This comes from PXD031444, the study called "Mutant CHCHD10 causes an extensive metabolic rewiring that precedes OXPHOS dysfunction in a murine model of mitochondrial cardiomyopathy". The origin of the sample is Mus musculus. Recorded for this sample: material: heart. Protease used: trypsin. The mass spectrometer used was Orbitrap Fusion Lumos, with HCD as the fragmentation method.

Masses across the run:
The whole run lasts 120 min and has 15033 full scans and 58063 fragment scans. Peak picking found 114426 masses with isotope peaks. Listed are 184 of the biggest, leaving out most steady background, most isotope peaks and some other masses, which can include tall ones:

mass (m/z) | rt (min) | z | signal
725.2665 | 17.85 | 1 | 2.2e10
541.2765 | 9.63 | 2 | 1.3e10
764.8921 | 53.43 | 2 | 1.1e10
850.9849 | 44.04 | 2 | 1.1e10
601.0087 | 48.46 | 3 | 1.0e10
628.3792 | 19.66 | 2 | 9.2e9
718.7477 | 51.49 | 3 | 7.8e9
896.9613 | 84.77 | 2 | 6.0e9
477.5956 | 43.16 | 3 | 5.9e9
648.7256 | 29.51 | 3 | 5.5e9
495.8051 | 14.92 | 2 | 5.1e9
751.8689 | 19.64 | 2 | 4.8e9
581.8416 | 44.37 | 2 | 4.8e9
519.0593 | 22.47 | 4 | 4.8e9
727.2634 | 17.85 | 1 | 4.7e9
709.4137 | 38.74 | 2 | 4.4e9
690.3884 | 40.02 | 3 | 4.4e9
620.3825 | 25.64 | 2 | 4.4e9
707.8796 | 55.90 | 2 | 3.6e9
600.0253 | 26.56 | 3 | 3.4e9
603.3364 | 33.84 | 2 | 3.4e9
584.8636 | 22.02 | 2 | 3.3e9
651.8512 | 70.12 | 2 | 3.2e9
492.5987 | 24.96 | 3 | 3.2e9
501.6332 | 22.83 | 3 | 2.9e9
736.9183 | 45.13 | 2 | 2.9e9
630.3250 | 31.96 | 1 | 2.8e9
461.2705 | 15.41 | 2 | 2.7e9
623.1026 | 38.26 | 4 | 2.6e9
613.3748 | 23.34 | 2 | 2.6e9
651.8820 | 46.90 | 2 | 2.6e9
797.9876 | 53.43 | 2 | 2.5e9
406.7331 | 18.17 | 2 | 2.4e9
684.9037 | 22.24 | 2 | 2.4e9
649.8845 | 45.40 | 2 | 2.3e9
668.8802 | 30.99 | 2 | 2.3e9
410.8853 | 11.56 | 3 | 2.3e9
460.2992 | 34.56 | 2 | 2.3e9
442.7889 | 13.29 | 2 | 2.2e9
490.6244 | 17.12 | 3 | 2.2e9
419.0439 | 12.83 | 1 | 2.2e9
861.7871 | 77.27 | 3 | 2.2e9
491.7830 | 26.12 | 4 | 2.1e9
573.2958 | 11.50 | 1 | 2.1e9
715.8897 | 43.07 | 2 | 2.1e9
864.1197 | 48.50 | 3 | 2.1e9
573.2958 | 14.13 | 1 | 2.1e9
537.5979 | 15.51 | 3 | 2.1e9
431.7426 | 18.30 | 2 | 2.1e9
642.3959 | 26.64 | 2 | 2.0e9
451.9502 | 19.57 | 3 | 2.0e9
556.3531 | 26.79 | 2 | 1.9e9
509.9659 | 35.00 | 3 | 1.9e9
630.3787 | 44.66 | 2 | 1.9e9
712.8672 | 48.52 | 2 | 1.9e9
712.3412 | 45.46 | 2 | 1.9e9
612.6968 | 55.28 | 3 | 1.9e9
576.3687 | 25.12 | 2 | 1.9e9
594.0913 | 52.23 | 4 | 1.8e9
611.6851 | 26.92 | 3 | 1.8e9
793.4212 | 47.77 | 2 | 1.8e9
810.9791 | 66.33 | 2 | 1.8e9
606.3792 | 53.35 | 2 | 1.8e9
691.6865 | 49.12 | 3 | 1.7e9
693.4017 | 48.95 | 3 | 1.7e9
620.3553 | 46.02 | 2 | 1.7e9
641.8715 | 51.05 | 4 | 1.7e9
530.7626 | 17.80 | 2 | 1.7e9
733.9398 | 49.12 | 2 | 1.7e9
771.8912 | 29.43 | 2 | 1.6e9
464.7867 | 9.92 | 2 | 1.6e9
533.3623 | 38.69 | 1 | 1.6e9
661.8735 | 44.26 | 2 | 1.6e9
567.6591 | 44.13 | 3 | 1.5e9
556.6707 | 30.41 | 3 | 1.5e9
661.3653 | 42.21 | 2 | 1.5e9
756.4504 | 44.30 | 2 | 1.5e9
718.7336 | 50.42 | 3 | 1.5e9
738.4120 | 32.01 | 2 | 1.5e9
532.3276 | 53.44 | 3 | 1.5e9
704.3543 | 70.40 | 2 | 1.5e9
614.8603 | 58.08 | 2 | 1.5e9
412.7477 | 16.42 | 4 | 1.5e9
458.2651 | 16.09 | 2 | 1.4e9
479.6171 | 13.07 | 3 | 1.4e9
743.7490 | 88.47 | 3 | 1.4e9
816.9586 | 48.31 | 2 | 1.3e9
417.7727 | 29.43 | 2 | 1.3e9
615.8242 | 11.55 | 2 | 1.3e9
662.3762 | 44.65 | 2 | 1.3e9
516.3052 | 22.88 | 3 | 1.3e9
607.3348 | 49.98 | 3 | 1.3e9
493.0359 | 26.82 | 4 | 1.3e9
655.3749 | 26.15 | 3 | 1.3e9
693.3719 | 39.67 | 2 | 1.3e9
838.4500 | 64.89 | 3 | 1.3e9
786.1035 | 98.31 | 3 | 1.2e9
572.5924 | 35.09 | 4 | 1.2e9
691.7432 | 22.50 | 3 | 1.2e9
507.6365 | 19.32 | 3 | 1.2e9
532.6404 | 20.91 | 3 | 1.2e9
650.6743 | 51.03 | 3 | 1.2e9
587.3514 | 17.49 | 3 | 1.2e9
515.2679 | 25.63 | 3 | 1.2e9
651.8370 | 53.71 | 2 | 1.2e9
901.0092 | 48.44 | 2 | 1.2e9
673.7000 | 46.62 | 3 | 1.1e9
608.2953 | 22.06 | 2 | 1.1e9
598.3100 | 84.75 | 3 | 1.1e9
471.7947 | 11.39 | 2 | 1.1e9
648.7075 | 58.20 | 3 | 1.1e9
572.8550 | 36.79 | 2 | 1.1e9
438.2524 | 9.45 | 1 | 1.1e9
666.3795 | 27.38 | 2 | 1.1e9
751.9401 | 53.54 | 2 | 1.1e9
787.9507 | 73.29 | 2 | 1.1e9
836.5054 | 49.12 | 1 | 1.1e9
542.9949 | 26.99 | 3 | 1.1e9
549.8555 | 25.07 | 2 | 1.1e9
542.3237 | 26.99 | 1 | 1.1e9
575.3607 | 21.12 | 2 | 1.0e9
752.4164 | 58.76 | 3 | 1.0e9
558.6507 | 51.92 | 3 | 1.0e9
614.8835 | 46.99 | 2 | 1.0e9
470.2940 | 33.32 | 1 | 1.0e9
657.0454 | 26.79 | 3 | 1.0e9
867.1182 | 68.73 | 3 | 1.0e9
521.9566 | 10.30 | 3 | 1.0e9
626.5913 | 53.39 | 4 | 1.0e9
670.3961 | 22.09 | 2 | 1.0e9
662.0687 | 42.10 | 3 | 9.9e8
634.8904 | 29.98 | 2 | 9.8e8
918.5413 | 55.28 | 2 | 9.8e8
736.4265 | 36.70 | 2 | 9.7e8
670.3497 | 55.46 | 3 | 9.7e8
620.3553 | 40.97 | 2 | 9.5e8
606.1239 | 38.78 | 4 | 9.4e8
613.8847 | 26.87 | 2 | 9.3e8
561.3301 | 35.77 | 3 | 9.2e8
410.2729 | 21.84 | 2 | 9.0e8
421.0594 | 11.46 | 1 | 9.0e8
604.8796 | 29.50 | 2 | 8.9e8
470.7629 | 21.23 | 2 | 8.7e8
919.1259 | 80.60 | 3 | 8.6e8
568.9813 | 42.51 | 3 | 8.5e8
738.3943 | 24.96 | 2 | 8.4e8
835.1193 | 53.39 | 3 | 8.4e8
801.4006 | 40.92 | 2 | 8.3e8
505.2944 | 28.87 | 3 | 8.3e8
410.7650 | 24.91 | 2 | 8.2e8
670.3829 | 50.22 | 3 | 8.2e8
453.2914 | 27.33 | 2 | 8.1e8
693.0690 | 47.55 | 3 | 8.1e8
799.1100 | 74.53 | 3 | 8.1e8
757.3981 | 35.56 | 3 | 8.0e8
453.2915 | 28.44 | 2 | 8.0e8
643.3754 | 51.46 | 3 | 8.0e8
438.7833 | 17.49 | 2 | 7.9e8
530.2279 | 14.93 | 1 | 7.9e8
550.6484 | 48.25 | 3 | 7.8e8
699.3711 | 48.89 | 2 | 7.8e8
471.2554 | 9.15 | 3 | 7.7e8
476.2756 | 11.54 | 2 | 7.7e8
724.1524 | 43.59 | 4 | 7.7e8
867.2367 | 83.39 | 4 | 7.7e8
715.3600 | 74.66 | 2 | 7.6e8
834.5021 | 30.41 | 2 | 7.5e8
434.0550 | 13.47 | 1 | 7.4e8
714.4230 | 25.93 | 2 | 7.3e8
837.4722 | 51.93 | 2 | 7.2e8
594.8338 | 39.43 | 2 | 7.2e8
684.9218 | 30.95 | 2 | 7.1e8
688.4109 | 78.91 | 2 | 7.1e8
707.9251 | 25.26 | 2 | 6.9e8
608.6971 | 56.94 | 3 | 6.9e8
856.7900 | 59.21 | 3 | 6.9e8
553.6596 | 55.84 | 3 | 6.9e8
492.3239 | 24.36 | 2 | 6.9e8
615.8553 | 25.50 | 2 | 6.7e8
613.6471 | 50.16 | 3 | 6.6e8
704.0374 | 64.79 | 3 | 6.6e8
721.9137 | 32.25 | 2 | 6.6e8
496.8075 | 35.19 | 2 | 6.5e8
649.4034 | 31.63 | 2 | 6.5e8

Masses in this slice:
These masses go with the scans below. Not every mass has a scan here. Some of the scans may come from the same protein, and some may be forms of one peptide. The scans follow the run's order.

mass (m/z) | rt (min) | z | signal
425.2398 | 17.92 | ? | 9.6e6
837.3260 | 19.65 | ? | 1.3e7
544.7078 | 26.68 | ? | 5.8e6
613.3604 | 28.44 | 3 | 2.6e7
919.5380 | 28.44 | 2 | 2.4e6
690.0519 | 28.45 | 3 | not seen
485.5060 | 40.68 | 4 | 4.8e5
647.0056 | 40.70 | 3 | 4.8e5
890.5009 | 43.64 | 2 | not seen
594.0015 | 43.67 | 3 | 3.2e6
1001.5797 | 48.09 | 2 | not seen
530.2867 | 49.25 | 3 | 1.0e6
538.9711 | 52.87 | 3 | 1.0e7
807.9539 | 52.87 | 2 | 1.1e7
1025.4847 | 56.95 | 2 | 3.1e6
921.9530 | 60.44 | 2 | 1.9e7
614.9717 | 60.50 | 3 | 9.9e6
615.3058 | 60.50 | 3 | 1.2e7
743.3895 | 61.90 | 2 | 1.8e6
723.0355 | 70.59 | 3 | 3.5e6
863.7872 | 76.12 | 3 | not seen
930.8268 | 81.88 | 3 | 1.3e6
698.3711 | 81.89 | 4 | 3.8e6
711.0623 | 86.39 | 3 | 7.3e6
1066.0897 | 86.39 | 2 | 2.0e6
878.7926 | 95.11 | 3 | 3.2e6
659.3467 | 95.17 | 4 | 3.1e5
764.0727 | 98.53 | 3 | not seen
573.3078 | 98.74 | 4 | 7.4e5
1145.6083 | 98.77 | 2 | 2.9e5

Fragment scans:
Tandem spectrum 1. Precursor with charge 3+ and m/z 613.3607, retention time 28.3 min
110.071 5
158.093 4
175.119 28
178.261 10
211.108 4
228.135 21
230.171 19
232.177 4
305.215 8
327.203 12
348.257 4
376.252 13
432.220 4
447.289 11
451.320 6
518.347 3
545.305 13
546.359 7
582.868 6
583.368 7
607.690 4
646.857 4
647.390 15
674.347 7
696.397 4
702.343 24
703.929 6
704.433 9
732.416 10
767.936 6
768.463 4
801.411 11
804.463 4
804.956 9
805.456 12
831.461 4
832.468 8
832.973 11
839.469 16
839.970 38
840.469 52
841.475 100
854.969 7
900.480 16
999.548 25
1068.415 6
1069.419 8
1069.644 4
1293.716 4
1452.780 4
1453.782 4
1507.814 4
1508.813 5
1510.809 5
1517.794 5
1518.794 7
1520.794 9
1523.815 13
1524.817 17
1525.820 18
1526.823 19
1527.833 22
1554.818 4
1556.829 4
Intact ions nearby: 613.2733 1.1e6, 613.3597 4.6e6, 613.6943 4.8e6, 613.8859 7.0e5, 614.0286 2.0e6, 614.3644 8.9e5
Hits:
  (tmtpro)-AAVGK(tmtpro)EEIQER, probability 99%
Annotation: 175.119 y1+ | 432.220 y3+ | 545.305 y4+ | 674.347 y5+ | 646.857 y8++ | 696.397 y9++ | 376.252 b1+ | 447.289 b2+ | 546.359 b3+ | 518.347 b5++ | 582.868 b6++ | 647.390 b7++ | 703.929 b8++ | 158.093 y1-NH3+ | 348.257 a1+ | 607.690 p-NH3+++ | 305.215 tag ion | 583.368 b6++ 13C | 704.433 b8++ 13C

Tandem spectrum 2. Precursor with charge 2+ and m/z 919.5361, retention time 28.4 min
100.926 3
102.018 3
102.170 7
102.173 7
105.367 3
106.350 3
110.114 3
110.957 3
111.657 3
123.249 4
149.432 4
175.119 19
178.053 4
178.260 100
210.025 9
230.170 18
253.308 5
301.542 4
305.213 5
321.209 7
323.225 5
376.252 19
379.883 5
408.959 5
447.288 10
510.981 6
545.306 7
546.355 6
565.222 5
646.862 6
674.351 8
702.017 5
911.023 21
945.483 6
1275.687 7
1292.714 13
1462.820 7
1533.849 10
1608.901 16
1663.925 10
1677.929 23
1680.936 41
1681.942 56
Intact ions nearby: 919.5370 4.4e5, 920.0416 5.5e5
Same neutral mass as scan 1, at another charge and at about the same time. Recurring here: scan 1's b1+, b2+, b3+, y1+, y4+, y5+ and y8++.
Hits:
  (tmtpro)-AAVGK(tmtpro)EEIQER, probability 99%
Annotation: 175.119 y1+ | 545.306 y4+ | 674.351 y5+ | 1292.714 y8+ | 646.862 y8++ | 1462.820 y10+ | 376.252 b1+ | 447.288 b2+ | 546.355 b3+ | 1663.925 b10+ | 1275.687 y8-NH3+ | 911.023 p-NH3++ | 305.213 tag ion

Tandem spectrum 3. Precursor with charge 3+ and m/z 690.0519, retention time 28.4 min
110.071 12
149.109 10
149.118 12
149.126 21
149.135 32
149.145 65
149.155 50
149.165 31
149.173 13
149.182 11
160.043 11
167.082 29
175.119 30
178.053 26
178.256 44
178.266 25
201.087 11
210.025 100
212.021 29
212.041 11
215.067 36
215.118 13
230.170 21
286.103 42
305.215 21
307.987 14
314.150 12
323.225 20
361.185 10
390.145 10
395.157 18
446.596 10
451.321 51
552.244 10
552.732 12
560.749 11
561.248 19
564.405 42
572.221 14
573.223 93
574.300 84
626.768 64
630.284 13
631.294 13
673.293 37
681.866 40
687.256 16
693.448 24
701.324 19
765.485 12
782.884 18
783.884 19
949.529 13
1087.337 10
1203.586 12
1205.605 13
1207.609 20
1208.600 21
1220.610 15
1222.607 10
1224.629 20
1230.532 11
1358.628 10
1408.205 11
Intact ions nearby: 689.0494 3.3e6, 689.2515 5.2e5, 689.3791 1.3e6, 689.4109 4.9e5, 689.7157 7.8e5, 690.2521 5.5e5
Hits: unknown

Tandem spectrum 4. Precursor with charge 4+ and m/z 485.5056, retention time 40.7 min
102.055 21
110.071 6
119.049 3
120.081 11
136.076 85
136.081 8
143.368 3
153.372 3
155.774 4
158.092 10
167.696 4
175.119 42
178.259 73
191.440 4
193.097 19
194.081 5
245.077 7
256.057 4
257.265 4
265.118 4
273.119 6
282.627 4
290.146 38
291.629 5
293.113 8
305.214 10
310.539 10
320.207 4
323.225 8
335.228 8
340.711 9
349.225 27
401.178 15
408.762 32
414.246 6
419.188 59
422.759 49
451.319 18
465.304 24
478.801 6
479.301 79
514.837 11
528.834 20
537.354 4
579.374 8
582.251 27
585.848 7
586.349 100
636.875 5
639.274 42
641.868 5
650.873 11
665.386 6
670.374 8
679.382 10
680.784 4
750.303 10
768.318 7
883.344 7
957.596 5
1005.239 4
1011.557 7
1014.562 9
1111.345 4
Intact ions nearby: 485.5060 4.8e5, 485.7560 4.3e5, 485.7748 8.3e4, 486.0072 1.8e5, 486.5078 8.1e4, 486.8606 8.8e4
Hits:
  (tmtpro)-RVHFLVDEGYEDR, probability 99%
Annotation: 175.119 y1+ | 290.146 y2+ | 419.188 y3+ | 582.251 y4+ | 291.629 y4++ | 639.274 y5+ | 768.318 y6+ | 883.344 y7+ | 349.225 b3++ | 422.759 b4++ | 957.596 b5+ | 479.301 b5++ | 528.834 b6++ | 586.349 b7++ | 650.873 b8++ | 679.382 b9++ | 158.092 y1-NH3+ | 273.119 y2-NH3+ | 401.178 y3-H2O+ | 282.627 y4-H2O++ | 750.303 y6-H2O+ | 340.711 b3-NH3++ | 414.246 b4-NH3++ | 641.868 b8-H2O++ | 670.374 b9-H2O++ | 245.077 internal DE | 265.118 internal YE-CO | 293.113 internal YE | 102.055 imm E | 110.071 imm H | 120.081 imm F | 136.076 imm Y | 305.214 tag ion

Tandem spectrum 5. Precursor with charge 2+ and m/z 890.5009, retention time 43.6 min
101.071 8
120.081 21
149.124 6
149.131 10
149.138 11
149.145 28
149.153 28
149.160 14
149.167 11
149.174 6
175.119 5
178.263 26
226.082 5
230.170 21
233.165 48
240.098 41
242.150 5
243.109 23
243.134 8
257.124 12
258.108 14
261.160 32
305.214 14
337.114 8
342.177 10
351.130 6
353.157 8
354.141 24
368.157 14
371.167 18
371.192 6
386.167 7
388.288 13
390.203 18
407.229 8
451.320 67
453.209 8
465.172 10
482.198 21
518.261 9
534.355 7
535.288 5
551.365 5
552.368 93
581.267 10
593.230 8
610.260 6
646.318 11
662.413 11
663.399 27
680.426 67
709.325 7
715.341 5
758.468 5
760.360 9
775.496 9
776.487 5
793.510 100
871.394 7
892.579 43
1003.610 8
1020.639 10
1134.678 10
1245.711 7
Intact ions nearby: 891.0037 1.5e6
Hits:
  FLEQQNQVLQTK(tmtpro), probability 99%
Annotation: 451.320 y1+ | 552.368 y2+ | 680.426 y3+ | 793.510 y4+ | 892.579 y5+ | 1020.639 y6+ | 1134.678 y7+ | 261.160 b2+ | 390.203 b3+ | 518.261 b4+ | 646.318 b5+ | 760.360 b6+ | 534.355 y2-H2O+ | 662.413 y3-H2O+ | 663.399 y3-NH3+ | 775.496 y4-H2O+ | 776.487 y4-NH3+ | 1003.610 y6-NH3+ | 1245.711 y8-NH3+ | 871.394 b7-NH3+ | 233.165 a2+ | 240.098 internal EQ-H2O | 242.150 internal LQ | 243.109 internal QN | 243.134 internal LE | 257.124 internal QQ | 258.108 internal EQ | 342.177 internal NQV | 368.157 internal EQQ-H2O | 371.167 internal QQN | 371.192 internal LEQ | 386.167 internal EQQ | 101.071 imm Q | 120.081 imm F | 305.214 tag ion

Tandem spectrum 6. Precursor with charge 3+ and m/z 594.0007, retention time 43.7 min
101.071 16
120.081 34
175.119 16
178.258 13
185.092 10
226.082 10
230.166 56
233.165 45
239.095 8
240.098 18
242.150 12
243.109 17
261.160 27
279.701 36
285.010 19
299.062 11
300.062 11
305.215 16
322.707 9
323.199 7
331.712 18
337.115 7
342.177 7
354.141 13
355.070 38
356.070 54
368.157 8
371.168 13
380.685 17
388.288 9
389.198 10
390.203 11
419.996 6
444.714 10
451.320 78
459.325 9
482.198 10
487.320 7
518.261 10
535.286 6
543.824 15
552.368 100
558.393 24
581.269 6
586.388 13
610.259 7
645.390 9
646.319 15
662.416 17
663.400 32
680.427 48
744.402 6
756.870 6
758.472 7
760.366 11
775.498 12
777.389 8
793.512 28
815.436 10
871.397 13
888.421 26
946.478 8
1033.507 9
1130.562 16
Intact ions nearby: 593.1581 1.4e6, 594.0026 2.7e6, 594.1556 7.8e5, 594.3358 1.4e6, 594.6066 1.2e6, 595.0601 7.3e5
Same neutral mass as scan 5, at another charge and at about the same time. Recurring here: scan 5's b3+, b4+, b5+, b6+, y1+, y2+, y3+ and y4+.
Hits:
  FLEQQNQVLQTK(tmtpro), probability 99%
Annotation: 451.320 y1+ | 552.368 y2+ | 680.427 y3+ | 793.512 y4+ | 261.160 b2+ | 390.203 b3+ | 518.261 b4+ | 646.319 b5+ | 760.366 b6+ | 888.421 b7+ | 662.416 y3-H2O+ | 663.400 y3-NH3+ | 331.712 y3-H2O++ | 775.498 y4-H2O+ | 871.397 b7-NH3+ | 233.165 a2+ | 242.150 internal LQ | 243.109 internal QN | 342.177 internal NQV | 371.168 internal QQN | 101.071 imm Q | 120.081 imm F | 305.215 tag ion

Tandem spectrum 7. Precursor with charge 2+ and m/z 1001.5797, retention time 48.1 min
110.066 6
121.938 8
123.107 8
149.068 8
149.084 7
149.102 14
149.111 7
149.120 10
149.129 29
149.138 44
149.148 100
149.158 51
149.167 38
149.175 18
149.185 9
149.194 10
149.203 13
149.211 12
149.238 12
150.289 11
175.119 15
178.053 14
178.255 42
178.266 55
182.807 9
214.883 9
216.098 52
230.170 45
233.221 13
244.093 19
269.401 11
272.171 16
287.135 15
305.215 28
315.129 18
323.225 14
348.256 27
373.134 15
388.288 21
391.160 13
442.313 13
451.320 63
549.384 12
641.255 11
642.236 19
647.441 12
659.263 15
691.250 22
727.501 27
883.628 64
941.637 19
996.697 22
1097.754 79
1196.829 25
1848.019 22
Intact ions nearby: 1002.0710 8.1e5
Hits:
  TNAENEFVTIK(tmtpro)K(tmtpro), probability 99%
Annotation: 451.320 y1+ | 883.628 y2+ | 996.697 y3+ | 1097.754 y4+ | 1196.829 y5+ | 216.098 b2+ | 287.135 b3+ | 659.263 b6+ | 641.255 b6-H2O+ | 642.236 b6-NH3+ | 315.129 internal NAE | 373.134 internal ENE | 391.160 internal NEF | 647.441 internal TIK(tmtpro) | 305.215 tag ion

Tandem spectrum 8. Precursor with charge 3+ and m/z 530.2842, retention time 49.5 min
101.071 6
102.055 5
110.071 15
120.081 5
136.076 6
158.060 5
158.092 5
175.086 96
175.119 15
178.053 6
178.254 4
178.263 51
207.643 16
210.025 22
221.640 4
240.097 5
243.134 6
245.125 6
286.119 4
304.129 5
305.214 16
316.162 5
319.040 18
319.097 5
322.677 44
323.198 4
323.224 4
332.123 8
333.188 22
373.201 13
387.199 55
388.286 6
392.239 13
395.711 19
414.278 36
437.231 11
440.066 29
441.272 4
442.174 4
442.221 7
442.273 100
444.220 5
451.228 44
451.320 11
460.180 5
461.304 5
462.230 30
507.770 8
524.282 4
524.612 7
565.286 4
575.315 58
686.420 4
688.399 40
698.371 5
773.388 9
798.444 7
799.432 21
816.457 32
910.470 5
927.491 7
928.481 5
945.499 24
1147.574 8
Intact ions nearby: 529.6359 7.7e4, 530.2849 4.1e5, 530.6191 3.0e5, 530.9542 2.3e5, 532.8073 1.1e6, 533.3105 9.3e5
Hits:
  (tmtpro)-HW(ox)EQLLEASR, probability 90%
Annotation: 175.119 y1+ | 333.188 y3+ | 462.230 y4+ | 575.315 y5+ | 688.399 y6+ | 816.457 y7+ | 945.499 y8+ | 1147.574 y9+ | 442.273 b1+ | 221.640 b1++ | 322.677 b2++ | 773.388 b3+ | 387.199 b3++ | 451.228 b4++ | 507.770 b5++ | 158.092 y1-NH3+ | 245.125 y2-NH3+ | 316.162 y3-NH3+ | 444.220 y4-H2O+ | 798.444 y7-H2O+ | 799.432 y7-NH3+ | 927.491 y8-H2O+ | 928.481 y8-NH3+ | 565.286 y9-H2O++ | 442.221 b4-H2O++ | 414.278 a1+ | 524.282 p-H2O+++ | 524.612 p-NH3+++ | 243.134 internal LE | 304.129 internal W(ox)E-CO | 332.123 internal W(ox)E | 442.174 internal W(ox)EQ-H2O | 460.180 internal W(ox)EQ | 101.071 imm Q | 102.055 imm E | 110.071 imm H | 305.214 tag ion

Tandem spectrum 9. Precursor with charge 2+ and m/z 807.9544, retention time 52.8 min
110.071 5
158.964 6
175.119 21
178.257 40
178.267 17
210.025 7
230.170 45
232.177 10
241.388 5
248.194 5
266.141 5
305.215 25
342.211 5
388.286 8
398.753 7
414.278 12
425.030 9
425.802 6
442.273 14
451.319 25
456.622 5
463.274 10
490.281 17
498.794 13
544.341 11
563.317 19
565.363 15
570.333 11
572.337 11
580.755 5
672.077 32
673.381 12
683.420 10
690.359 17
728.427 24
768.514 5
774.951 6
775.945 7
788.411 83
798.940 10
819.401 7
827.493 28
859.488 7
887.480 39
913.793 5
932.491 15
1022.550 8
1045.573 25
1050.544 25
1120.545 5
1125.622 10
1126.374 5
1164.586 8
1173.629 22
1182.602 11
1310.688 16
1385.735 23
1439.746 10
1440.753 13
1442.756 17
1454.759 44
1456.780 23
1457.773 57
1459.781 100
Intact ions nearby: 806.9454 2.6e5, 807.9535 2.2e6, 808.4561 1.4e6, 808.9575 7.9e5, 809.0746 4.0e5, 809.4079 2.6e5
Hits:
  (tmtpro)-HQLLEAEMLAR, probability 99%
Annotation: 175.119 y1+ | 490.281 y4+ | 690.359 y6+ | 819.401 y7+ | 932.491 y8+ | 1045.573 y9+ | 1173.629 y10+ | 442.273 b1+ | 570.333 b2+ | 683.420 b3+ | 463.274 b5++ | 498.794 b6++ | 1125.622 b7+ | 563.317 b7++ | 342.211 y3-NH3+ | 414.278 a1+ | 798.940 p-H2O++ | 110.071 imm H | 305.215 tag ion

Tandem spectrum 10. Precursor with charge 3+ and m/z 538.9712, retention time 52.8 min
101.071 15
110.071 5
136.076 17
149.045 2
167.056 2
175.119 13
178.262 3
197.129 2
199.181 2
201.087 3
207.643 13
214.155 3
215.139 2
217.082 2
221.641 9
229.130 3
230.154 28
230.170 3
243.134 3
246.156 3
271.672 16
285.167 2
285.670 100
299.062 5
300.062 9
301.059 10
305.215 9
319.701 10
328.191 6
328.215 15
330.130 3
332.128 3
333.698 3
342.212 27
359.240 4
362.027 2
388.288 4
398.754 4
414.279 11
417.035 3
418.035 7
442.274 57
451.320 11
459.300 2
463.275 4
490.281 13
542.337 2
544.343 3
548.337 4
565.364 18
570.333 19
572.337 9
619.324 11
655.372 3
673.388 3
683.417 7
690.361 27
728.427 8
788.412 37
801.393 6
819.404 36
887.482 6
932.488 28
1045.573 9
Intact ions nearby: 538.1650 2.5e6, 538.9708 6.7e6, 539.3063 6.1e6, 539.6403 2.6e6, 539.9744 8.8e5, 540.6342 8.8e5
Same neutral mass as scan 9, at another charge and at about the same time. Shared peaks include scan 9's b3+, b5++, y1+, y4+, y6+, y7+, y8+ and y9+.
Hits:
  (tmtpro)-HQLLEAEMLAR, probability 99%
Annotation: 175.119 y1+ | 246.156 y2+ | 359.240 y3+ | 490.281 y4+ | 619.324 y5+ | 690.361 y6+ | 819.404 y7+ | 932.488 y8+ | 1045.573 y9+ | 442.274 b1+ | 221.641 b1++ | 570.333 b2+ | 285.670 b2++ | 683.417 b3+ | 342.212 b3++ | 398.754 b4++ | 463.275 b5++ | 229.130 y2-NH3+ | 801.393 y7-H2O+ | 333.698 b3-NH3++ | 414.279 a1+ | 542.337 a2+ | 201.087 internal EA | 215.139 internal LE-CO | 243.134 internal LE | 330.130 internal EAE | 332.128 internal AEM | 101.071 imm Q | 110.071 imm H | 305.215 tag ion

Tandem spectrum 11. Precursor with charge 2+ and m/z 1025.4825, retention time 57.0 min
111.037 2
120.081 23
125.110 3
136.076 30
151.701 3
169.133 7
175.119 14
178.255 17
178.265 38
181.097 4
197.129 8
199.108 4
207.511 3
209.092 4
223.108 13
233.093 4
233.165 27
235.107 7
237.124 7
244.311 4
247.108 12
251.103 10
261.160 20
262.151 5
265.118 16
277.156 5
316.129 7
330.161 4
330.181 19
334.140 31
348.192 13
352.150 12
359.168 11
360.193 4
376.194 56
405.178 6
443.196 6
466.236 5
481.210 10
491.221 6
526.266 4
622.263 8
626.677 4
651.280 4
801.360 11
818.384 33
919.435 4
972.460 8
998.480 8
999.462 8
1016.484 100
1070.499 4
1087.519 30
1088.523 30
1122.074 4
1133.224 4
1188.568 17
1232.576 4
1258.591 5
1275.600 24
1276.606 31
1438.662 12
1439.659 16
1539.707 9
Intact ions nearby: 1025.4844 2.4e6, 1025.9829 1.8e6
Hits:
  LFSYTYSTAPTPVMDNSR, probability 99%
Annotation: 175.119 y1+ | 262.151 y2+ | 376.194 y3+ | 491.221 y4+ | 622.263 y5+ | 818.384 y7+ | 919.435 y8+ | 1016.484 y9+ | 1087.519 y10+ | 1188.568 y11+ | 1275.600 y12+ | 1438.662 y13+ | 1539.707 y14+ | 261.160 b2+ | 348.192 b3+ | 1232.576 b11+ | 359.168 y3-NH3+ | 801.360 y7-NH3+ | 998.480 y9-H2O+ | 999.462 y9-NH3+ | 1070.499 y10-NH3+ | 330.181 b3-H2O+ | 233.165 a2+ | 169.133 internal PV-CO | 181.097 internal PT-H2O | 197.129 internal PV | 199.108 internal PT | 223.108 internal SY-CO | 233.093 internal SY-H2O | 235.107 internal FS | 237.124 internal YT-CO | 247.108 internal YT-H2O | 251.103 internal SY | 265.118 internal YT | 334.140 internal SYT-H2O | 352.150 internal SYT | 443.196 internal PVMD | 526.266 internal PTPVM | 120.081 imm F | 136.076 imm Y | 1088.523 y10+ 13C | 1276.606 y12+ 13C | 1439.659 y13+ 13C

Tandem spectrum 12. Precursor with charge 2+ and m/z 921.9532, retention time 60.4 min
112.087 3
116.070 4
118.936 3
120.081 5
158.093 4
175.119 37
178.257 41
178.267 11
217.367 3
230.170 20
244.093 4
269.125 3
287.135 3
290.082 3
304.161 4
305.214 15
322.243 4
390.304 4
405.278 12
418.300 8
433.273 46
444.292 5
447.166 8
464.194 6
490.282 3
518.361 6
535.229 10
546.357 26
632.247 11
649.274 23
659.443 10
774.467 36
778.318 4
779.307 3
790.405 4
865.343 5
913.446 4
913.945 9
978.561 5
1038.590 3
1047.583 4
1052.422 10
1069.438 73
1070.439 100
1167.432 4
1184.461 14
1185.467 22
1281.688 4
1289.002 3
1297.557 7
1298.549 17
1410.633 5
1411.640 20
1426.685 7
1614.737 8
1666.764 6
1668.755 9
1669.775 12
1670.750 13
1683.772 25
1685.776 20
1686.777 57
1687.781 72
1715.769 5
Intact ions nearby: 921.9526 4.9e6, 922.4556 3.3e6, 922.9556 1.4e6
Hits:
  (tmtpro)-QLLDFGSENAC(cam)ER, probability 99%
Annotation: 175.119 y1+ | 304.161 y2+ | 464.194 y3+ | 535.229 y4+ | 649.274 y5+ | 778.318 y6+ | 865.343 y7+ | 1069.438 y9+ | 1184.461 y10+ | 1297.557 y11+ | 1410.633 y12+ | 433.273 b1+ | 546.357 b2+ | 659.443 b3+ | 774.467 b4+ | 978.561 b6+ | 158.093 y1-NH3+ | 287.135 y2-NH3+ | 447.166 y3-NH3+ | 632.247 y5-NH3+ | 1052.422 y9-NH3+ | 1167.432 y10-NH3+ | 1047.583 b7-H2O+ | 405.278 a1+ | 518.361 a2+ | 913.446 p-NH3++ | 244.093 internal EN | 290.082 internal C(cam)E | 112.087 imm R-NH3 | 120.081 imm F | 305.214 tag ion | 913.945 p-NH3++ 13C

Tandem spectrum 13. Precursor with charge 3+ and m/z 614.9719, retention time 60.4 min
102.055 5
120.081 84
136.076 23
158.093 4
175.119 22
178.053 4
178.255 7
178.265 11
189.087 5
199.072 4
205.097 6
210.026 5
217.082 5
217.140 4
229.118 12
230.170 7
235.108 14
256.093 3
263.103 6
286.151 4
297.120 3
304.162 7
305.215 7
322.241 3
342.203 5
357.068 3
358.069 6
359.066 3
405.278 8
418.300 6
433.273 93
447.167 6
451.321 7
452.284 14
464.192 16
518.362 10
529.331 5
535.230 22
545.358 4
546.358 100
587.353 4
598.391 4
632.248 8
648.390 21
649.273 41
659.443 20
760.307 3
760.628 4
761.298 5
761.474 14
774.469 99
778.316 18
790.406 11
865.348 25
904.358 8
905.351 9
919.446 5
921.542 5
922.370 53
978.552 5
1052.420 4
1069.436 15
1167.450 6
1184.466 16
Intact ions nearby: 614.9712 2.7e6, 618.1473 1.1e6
The same neutral mass as scan 12, in a different charge state and at about the same time. Shared peaks include that scan's y2+, y3+, y4+, y5+, y6+, y7+, y9+ and y10+.
Hits:
  (tmtpro)-QLLDFGSENAC(cam)ER, probability 99%
Annotation: 175.119 y1+ | 304.162 y2+ | 464.192 y3+ | 535.230 y4+ | 649.273 y5+ | 778.316 y6+ | 865.348 y7+ | 922.370 y8+ | 1069.436 y9+ | 1184.466 y10+ | 433.273 b1+ | 546.358 b2+ | 659.443 b3+ | 774.469 b4+ | 921.542 b5+ | 978.552 b6+ | 158.093 y1-NH3+ | 286.151 y2-H2O+ | 447.167 y3-NH3+ | 632.248 y5-NH3+ | 760.307 y6-H2O+ | 904.358 y8-H2O+ | 905.351 y8-NH3+ | 1052.420 y9-NH3+ | 529.331 b2-NH3+ | 405.278 a1+ | 518.362 a2+ | 189.087 internal SE-CO | 199.072 internal SE-H2O | 205.097 internal FG | 217.082 internal SE | 229.118 internal LD | 235.108 internal DF-CO | 263.103 internal DF | 342.203 internal LLD | 102.055 imm E | 120.081 imm F | 305.215 tag ion

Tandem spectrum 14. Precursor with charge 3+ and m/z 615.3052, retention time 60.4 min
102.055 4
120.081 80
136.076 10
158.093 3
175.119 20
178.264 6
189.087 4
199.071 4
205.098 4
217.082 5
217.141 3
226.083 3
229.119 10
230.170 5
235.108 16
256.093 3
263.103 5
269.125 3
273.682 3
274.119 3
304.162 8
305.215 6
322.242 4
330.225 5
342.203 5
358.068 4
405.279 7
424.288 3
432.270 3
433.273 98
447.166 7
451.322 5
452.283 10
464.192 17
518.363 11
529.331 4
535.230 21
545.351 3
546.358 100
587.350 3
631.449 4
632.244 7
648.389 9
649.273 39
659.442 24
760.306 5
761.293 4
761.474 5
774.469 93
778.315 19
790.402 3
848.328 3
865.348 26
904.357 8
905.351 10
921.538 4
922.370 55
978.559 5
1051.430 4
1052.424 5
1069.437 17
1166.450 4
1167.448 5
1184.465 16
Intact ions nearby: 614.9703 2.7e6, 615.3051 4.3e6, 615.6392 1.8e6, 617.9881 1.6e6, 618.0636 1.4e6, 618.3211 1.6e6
Hits:
  (tmtpro)-QLLDFGSENAC(cam)ER as its M+1 isotope, probability 99%
Annotation: 175.119 y1+ | 304.162 y2+ | 464.192 y3+ | 535.230 y4+ | 649.273 y5+ | 778.315 y6+ | 865.348 y7+ | 922.370 y8+ | 1069.437 y9+ | 1184.465 y10+ | 433.273 b1+ | 546.358 b2+ | 659.442 b3+ | 774.469 b4+ | 921.538 b5+ | 978.559 b6+ | 158.093 y1-NH3+ | 447.166 y3-NH3+ | 632.244 y5-NH3+ | 760.306 y6-H2O+ | 761.293 y6-NH3+ | 848.328 y7-NH3+ | 904.357 y8-H2O+ | 905.351 y8-NH3+ | 1051.430 y9-H2O+ | 1166.450 y10-H2O+ | 1167.448 y10-NH3+ | 529.331 b2-NH3+ | 405.279 a1+ | 518.363 a2+ | 631.449 a3+ | 189.087 internal SE-CO | 199.071 internal SE-H2O | 205.098 internal FG | 217.082 internal SE | 229.119 internal LD | 235.108 internal DF-CO | 263.103 internal DF | 342.203 internal LLD | 102.055 imm E | 120.081 imm F | 305.215 tag ion | 1052.424 y9-H2O+ 13C

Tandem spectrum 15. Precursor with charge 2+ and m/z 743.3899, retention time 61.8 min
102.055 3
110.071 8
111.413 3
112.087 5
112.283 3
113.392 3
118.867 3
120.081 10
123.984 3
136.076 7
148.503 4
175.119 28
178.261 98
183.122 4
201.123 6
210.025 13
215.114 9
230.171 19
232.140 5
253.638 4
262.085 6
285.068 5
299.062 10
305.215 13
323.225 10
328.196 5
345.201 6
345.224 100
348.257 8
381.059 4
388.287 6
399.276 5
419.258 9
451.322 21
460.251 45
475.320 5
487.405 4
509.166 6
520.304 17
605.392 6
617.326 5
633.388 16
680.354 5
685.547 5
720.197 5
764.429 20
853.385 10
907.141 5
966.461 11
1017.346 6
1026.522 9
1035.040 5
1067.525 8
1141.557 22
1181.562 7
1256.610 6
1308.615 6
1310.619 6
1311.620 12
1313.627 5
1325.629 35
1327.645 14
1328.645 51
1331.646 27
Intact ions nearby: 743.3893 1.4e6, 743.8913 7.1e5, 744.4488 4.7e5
Hits:
  (tmtpro)-NTIMFDDIGR, probability 99%
Annotation: 175.119 y1+ | 232.140 y2+ | 345.224 y3+ | 460.251 y4+ | 853.385 y7+ | 1067.525 y9+ | 419.258 b1+ | 520.304 b2+ | 633.388 b3+ | 764.429 b4+ | 1026.522 b6+ | 1141.557 b7+ | 215.114 y2-NH3+ | 328.196 y3-NH3+ | 605.392 a3+ | 509.166 internal MFDD | 112.087 imm R-NH3 | 120.081 imm F | 305.215 tag ion

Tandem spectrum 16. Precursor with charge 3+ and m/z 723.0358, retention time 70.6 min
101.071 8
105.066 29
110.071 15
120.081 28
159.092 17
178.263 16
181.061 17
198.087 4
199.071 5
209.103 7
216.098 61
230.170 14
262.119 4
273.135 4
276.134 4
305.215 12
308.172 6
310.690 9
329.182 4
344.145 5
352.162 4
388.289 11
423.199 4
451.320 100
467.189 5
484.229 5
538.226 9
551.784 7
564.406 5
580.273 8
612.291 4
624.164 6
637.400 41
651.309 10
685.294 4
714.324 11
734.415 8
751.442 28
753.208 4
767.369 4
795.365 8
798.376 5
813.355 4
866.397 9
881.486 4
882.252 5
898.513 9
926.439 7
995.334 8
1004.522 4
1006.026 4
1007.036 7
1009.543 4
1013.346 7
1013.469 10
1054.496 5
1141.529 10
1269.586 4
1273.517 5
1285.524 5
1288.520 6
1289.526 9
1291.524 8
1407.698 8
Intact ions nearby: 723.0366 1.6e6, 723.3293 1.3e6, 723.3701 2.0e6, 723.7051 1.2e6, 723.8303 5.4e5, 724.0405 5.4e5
Hits:
  SQLDDVHAFQQFNWK(tmtpro), probability 99%
Annotation: 451.320 y1+ | 637.400 y2+ | 751.442 y3+ | 898.513 y4+ | 216.098 b2+ | 329.182 b3+ | 795.365 b7+ | 866.397 b8+ | 1013.469 b9+ | 1141.529 b10+ | 1269.586 b11+ | 310.690 y2-NH3++ | 734.415 y3-NH3+ | 881.486 y4-NH3+ | 1009.543 y5-NH3+ | 198.087 b2-H2O+ | 199.071 b2-NH3+ | 767.369 a7+ | 209.103 internal HA | 262.119 internal FN | 276.134 internal FQ | 308.172 internal VHA | 344.145 internal LDD | 352.162 internal DVH | 423.199 internal DVHA | 467.189 internal DDVH | 484.229 internal HAFQ | 101.071 imm Q | 110.071 imm H | 120.081 imm F | 159.092 imm W | 305.215 tag ion

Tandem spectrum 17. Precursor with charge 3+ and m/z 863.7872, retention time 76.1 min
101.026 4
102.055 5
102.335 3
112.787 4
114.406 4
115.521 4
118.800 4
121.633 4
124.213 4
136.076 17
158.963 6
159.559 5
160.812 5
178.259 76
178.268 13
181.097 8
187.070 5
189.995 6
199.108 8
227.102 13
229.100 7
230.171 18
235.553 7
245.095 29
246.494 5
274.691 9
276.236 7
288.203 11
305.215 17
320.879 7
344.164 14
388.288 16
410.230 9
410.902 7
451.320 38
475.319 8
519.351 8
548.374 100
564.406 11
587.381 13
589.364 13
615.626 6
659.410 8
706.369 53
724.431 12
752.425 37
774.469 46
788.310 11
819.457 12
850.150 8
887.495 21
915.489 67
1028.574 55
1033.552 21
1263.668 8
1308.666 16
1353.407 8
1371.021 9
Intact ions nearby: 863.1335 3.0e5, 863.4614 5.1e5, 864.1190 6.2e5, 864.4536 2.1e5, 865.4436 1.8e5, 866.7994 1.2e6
Hits:
  (tmtpro)-GLNYYLPM(ox)VEEGEPEPK(tmtpro), probability 99%
Annotation: 451.320 y1+ | 548.374 y2+ | 274.691 y2++ | 774.469 y4+ | 475.319 b2+ | 589.364 b3+ | 752.425 b4+ | 915.489 b5+ | 1028.574 b6+ | 659.410 y3-H2O+ | 724.431 a4+ | 887.495 a5+ | 187.070 internal EG | 199.108 internal EP-CO | 227.102 internal EP | 245.095 internal PM(ox) | 344.164 internal PM(ox)V | 102.055 imm E | 136.076 imm Y | 305.215 tag ion

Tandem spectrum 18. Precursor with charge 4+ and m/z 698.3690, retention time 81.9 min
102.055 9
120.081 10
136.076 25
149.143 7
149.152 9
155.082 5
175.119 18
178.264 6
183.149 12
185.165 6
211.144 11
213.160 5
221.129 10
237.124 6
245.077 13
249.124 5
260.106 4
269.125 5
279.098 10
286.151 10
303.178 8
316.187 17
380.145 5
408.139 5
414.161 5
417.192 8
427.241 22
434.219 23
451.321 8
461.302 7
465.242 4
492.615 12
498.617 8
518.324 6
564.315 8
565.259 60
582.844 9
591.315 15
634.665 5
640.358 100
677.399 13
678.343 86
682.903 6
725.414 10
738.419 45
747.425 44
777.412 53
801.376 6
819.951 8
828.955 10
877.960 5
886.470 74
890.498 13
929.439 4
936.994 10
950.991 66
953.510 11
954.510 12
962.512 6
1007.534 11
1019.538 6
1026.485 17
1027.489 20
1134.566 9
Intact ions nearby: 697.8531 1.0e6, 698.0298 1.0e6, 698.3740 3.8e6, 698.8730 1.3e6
Hits:
  (tmtpro)-RIPIHNEDITYDELVLMMQR, probability 99%
Annotation: 175.119 y1+ | 303.178 y2+ | 434.219 y3+ | 565.259 y4+ | 678.343 y5+ | 777.412 y6+ | 890.498 y7+ | 1019.538 y8+ | 1134.566 y9+ | 461.302 b5++ | 518.324 b6++ | 582.844 b7++ | 640.358 b8++ | 427.241 b8+++ | 747.425 b10++ | 498.617 b10+++ | 828.955 b11++ | 886.470 b12++ | 591.315 b12+++ | 950.991 b13++ | 1007.534 b14++ | 286.151 y2-NH3+ | 417.192 y3-NH3+ | 738.419 b10-H2O++ | 819.951 b11-H2O++ | 877.960 b12-NH3++ | 183.149 internal IP-CO | 185.165 internal LV-CO | 211.144 internal IP | 213.160 internal LV | 245.077 internal ED | 260.106 internal MQ | 279.098 internal YD | 380.145 internal TYD | 408.139 internal YDE | 102.055 imm E | 136.076 imm Y

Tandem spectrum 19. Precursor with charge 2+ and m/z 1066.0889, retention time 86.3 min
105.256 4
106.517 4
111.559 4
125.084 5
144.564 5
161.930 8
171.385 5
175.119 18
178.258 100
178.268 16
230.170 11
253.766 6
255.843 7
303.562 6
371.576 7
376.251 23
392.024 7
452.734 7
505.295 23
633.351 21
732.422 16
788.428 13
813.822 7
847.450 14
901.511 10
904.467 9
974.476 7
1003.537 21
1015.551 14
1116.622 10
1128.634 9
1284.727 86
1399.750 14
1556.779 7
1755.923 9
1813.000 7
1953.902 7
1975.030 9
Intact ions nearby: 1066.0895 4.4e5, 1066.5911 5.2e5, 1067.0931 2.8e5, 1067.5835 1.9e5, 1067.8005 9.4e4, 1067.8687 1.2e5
Hits:
  (tmtpro)-AEQVDGVINLGNSLIER, probability 99%
Annotation: 175.119 y1+ | 788.428 y7+ | 901.511 y8+ | 1015.551 y9+ | 1128.634 y10+ | 1284.727 y12+ | 1399.750 y13+ | 1755.923 y16+ | 376.251 b1+ | 505.295 b2+ | 633.351 b3+ | 732.422 b4+ | 847.450 b5+ | 904.467 b6+ | 1003.537 b7+ | 1116.622 b8+

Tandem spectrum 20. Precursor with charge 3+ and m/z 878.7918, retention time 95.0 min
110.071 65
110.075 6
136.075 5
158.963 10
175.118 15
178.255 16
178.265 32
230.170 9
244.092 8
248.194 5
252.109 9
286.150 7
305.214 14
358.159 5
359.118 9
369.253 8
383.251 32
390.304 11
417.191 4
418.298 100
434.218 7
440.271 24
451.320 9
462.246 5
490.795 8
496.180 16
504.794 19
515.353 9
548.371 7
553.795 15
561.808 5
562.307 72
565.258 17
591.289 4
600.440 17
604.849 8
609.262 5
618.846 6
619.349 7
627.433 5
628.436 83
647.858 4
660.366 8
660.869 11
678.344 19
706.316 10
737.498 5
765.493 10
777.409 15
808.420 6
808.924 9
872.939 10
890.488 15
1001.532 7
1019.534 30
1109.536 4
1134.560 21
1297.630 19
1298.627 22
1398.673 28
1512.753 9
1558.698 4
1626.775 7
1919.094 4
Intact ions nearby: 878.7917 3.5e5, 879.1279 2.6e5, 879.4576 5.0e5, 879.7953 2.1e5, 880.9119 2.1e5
Compared with scan 18, this peptide measures about 156.09 Da lighter. Shared peaks include that scan's y1+, y3+, y4+, y5+, y6+, y7+, y8+ and y9+. Shifted by that mass, divided by the ion's charge: that scan's b5++ to 383.251 (b4++ here), b6++ to 440.271 (b5++ here), b7++ to 504.794 (b6++ here), b8++ to 562.307 (b7++ here), b12++ to 808.420 (b11++ here).
Hits:
  (tmtpro)-IPIHNEDITYDELVLMMQR, probability 99%
Annotation: 175.118 y1+ | 434.218 y3+ | 565.258 y4+ | 678.344 y5+ | 777.409 y6+ | 890.488 y7+ | 1019.534 y8+ | 1134.560 y9+ | 1297.630 y10+ | 1398.673 y11+ | 1626.775 y13+ | 418.298 b1+ | 515.353 b2+ | 628.436 b3+ | 765.493 b4+ | 383.251 b4++ | 440.271 b5++ | 504.794 b6++ | 562.307 b7++ | 618.846 b8++ | 808.420 b11++ | 872.939 b12++ | 286.150 y2-NH3+ | 417.191 y3-NH3+ | 1001.532 y8-H2O+ | 553.795 b7-NH3++ | 660.366 b9-H2O++ | 390.304 a1+ | 600.440 a3+ | 737.498 a4+ | 244.092 internal NE | 252.109 internal HN | 358.159 internal EDI | 359.118 internal NED | 462.246 internal PIHN | 496.180 internal HNED | 591.289 internal PIHNE | 706.316 internal PIHNED | 110.071 imm H | 136.075 imm Y | 305.214 tag ion | 619.349 b8++ 13C | 660.869 b9-H2O++ 13C | 808.924 b11++ 13C | 1298.627 y10+ 13C

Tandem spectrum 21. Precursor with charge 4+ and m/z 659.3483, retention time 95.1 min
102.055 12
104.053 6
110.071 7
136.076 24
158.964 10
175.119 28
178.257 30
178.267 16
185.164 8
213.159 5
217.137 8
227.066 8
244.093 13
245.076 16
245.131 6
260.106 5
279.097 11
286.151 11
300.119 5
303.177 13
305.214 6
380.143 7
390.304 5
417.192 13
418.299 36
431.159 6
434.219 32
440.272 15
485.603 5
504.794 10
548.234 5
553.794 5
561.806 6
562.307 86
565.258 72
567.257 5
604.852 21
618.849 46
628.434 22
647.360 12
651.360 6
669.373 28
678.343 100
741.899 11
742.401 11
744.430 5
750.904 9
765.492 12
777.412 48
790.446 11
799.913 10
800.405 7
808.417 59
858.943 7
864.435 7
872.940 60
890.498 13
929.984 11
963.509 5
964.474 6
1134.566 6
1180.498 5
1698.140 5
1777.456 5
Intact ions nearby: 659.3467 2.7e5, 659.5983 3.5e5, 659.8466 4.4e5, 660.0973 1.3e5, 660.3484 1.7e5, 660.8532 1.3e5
Same neutral mass as scan 20, at another charge and at about the same time. Shared peaks include that scan's b12++, y1+, y3+, y4+, y5+, y6+, y7+ and y9+.
Hits:
  (tmtpro)-IPIHNEDITYDELVLMMQR, probability 99%
Annotation: 175.119 y1+ | 303.177 y2+ | 434.219 y3+ | 565.258 y4+ | 678.343 y5+ | 777.412 y6+ | 890.498 y7+ | 1134.566 y9+ | 418.299 b1+ | 628.434 b3+ | 765.492 b4+ | 440.272 b5++ | 504.794 b6++ | 562.307 b7++ | 618.849 b8++ | 669.373 b9++ | 750.904 b10++ | 808.417 b11++ | 872.940 b12++ | 286.151 y2-NH3+ | 417.192 y3-NH3+ | 548.234 y4-NH3+ | 553.794 b7-NH3++ | 741.899 b10-H2O++ | 799.913 b11-NH3++ | 390.304 a1+ | 185.164 internal LV-CO | 213.159 internal LV | 217.137 internal LM-CO | 227.066 internal ED-H2O | 244.093 internal NE | 245.076 internal ED | 245.131 internal LM | 260.106 internal MQ | 279.097 internal YD | 380.143 internal TYD | 102.055 imm E | 104.053 imm M | 110.071 imm H | 136.076 imm Y | 305.214 tag ion | 742.401 b10-H2O++ 13C

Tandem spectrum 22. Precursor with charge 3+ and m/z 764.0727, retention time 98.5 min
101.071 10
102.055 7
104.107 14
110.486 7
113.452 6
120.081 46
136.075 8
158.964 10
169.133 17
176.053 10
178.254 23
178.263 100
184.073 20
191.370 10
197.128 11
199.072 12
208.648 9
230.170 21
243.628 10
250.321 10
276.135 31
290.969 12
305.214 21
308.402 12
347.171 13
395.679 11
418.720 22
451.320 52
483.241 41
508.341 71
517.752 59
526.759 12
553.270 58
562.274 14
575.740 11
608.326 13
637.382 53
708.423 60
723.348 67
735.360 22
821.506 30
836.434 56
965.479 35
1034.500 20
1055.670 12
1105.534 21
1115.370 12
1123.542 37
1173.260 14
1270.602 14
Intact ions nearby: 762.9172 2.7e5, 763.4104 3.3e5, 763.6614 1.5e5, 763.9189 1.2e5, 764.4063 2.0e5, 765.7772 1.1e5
Hits:
  (tmtpro)-TSDDIESAFQALAEGK(tmtpro), probability 99%
Annotation: 451.320 y1+ | 508.341 y2+ | 637.382 y3+ | 708.423 y4+ | 821.506 y5+ | 608.326 b3+ | 723.348 b4+ | 836.434 b5+ | 965.479 b6+ | 1123.542 b8+ | 1270.602 b9+ | 1034.500 b7-H2O+ | 1105.534 b8-H2O+ | 276.135 internal FQ | 347.171 internal AFQ | 101.071 imm Q | 102.055 imm E | 120.081 imm F | 305.214 tag ion

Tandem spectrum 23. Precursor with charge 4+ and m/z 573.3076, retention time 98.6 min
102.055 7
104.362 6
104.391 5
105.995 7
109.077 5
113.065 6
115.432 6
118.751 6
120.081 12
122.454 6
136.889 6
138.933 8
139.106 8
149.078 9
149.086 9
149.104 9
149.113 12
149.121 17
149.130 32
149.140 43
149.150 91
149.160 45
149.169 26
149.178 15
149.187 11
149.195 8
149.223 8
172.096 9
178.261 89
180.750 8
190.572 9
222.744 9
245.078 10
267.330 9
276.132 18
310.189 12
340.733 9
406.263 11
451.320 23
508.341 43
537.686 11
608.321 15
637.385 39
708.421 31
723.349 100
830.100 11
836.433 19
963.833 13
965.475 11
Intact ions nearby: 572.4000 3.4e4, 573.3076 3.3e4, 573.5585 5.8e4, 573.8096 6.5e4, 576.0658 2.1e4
The same neutral mass as scan 22, at another charge and at about the same time. Shared peaks include that scan's b3+, b4+, b5+, b6+, y1+, y2+, y3+ and y4+.
Hits:
  (tmtpro)-TSDDIESAFQALAEGK(tmtpro), probability 99%
Annotation: 451.320 y1+ | 508.341 y2+ | 637.385 y3+ | 708.421 y4+ | 406.263 b1+ | 608.321 b3+ | 723.349 b4+ | 836.433 b5+ | 965.475 b6+ | 310.189 y3-H2O++ | 102.055 imm E | 120.081 imm F

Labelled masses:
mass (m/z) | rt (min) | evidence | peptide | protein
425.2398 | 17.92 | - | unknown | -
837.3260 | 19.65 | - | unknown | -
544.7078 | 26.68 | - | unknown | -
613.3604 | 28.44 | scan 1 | (tmtpro)-AAVGK(tmtpro)EEIQER | Spta1
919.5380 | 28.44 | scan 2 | (tmtpro)-AAVGK(tmtpro)EEIQER | Spta1
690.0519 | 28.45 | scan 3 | unknown | -
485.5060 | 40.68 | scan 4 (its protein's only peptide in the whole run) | (tmtpro)-RVHFLVDEGYEDR | Pter (rests on one peptide)
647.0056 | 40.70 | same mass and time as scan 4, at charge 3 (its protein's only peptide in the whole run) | (tmtpro)-RVHFLVDEGYEDR | Pter (rests on one peptide)
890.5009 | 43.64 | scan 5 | FLEQQNQVLQTK(tmtpro) | KRT1 of Homo sapiens (or a close relative), a contaminant
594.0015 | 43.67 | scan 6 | FLEQQNQVLQTK(tmtpro) | KRT1 of Homo sapiens (or a close relative), a contaminant
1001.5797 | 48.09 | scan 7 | TNAENEFVTIK(tmtpro)K(tmtpro) | KRT1 of Homo sapiens (or a close relative), a contaminant
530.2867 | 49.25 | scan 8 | (tmtpro)-HW(ox)EQLLEASR | Spta1
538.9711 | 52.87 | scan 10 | (tmtpro)-HQLLEAEMLAR | Spta1
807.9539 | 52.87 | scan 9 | (tmtpro)-HQLLEAEMLAR | Spta1
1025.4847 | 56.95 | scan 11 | LFSYTYSTAPTPVMDNSR | Pdk4
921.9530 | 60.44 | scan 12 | (tmtpro)-QLLDFGSENAC(cam)ER | Pdk4
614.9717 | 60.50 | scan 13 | (tmtpro)-QLLDFGSENAC(cam)ER | Pdk4
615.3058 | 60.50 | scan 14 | (tmtpro)-QLLDFGSENAC(cam)ER as its M+1 isotope | Pdk4
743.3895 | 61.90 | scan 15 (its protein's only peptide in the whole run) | (tmtpro)-NTIMFDDIGR | Ublcp1 (rests on one peptide)
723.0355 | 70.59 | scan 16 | SQLDDVHAFQQFNWK(tmtpro) | Spta1
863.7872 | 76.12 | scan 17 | (tmtpro)-GLNYYLPM(ox)VEEGEPEPK(tmtpro) | Spta1
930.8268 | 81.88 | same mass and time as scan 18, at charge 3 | (tmtpro)-RIPIHNEDITYDELVLMMQR | Tfg
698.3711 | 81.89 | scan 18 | (tmtpro)-RIPIHNEDITYDELVLMMQR | Tfg
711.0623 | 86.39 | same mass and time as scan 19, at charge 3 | (tmtpro)-AEQVDGVINLGNSLIER | Spta1
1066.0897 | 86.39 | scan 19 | (tmtpro)-AEQVDGVINLGNSLIER | Spta1
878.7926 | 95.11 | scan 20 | (tmtpro)-IPIHNEDITYDELVLMMQR | Tfg
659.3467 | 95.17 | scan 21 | (tmtpro)-IPIHNEDITYDELVLMMQR | Tfg
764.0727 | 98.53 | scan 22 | (tmtpro)-TSDDIESAFQALAEGK(tmtpro) | Spta1
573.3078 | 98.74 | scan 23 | (tmtpro)-TSDDIESAFQALAEGK(tmtpro) | Spta1
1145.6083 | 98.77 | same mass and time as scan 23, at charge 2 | (tmtpro)-TSDDIESAFQALAEGK(tmtpro) | Spta1

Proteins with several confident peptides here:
- Scans 1, 2, 8, 9, 10, 16, 17, 19, 22 and 23: 7 peptides of Spectrin alpha chain, erythrocytic 1 (Spta1, P08032). These scans cover residues 1550-1566, 1647-1657, 1781-1791, 1918-1932, 2012-2021, 2298-2314 and 2349-2364 of its 2415 residues.
- Scans 5, 6 and 7: 2 peptides of Keratin, type II cytoskeletal 1 (KRT1, P04264, Homo sapiens), a common contaminant. These scans cover residues 200-211 and 278-289 of its 644 residues. 1 of the peptides could also come from a close relative.
- Scans 11, 12, 13 and 14: 2 peptides of [Pyruvate dehydrogenase (acetyl-transferring)] kinase isozyme 4, mitochondrial (Pdk4, O70571). These scans cover residues 39-51 and 306-323 of its 412 residues.
- Scans 18, 20 and 21: 2 peptides of TFG protein (Tfg, Q9Z1A1). These scans cover residues 23-42 of its 397 residues.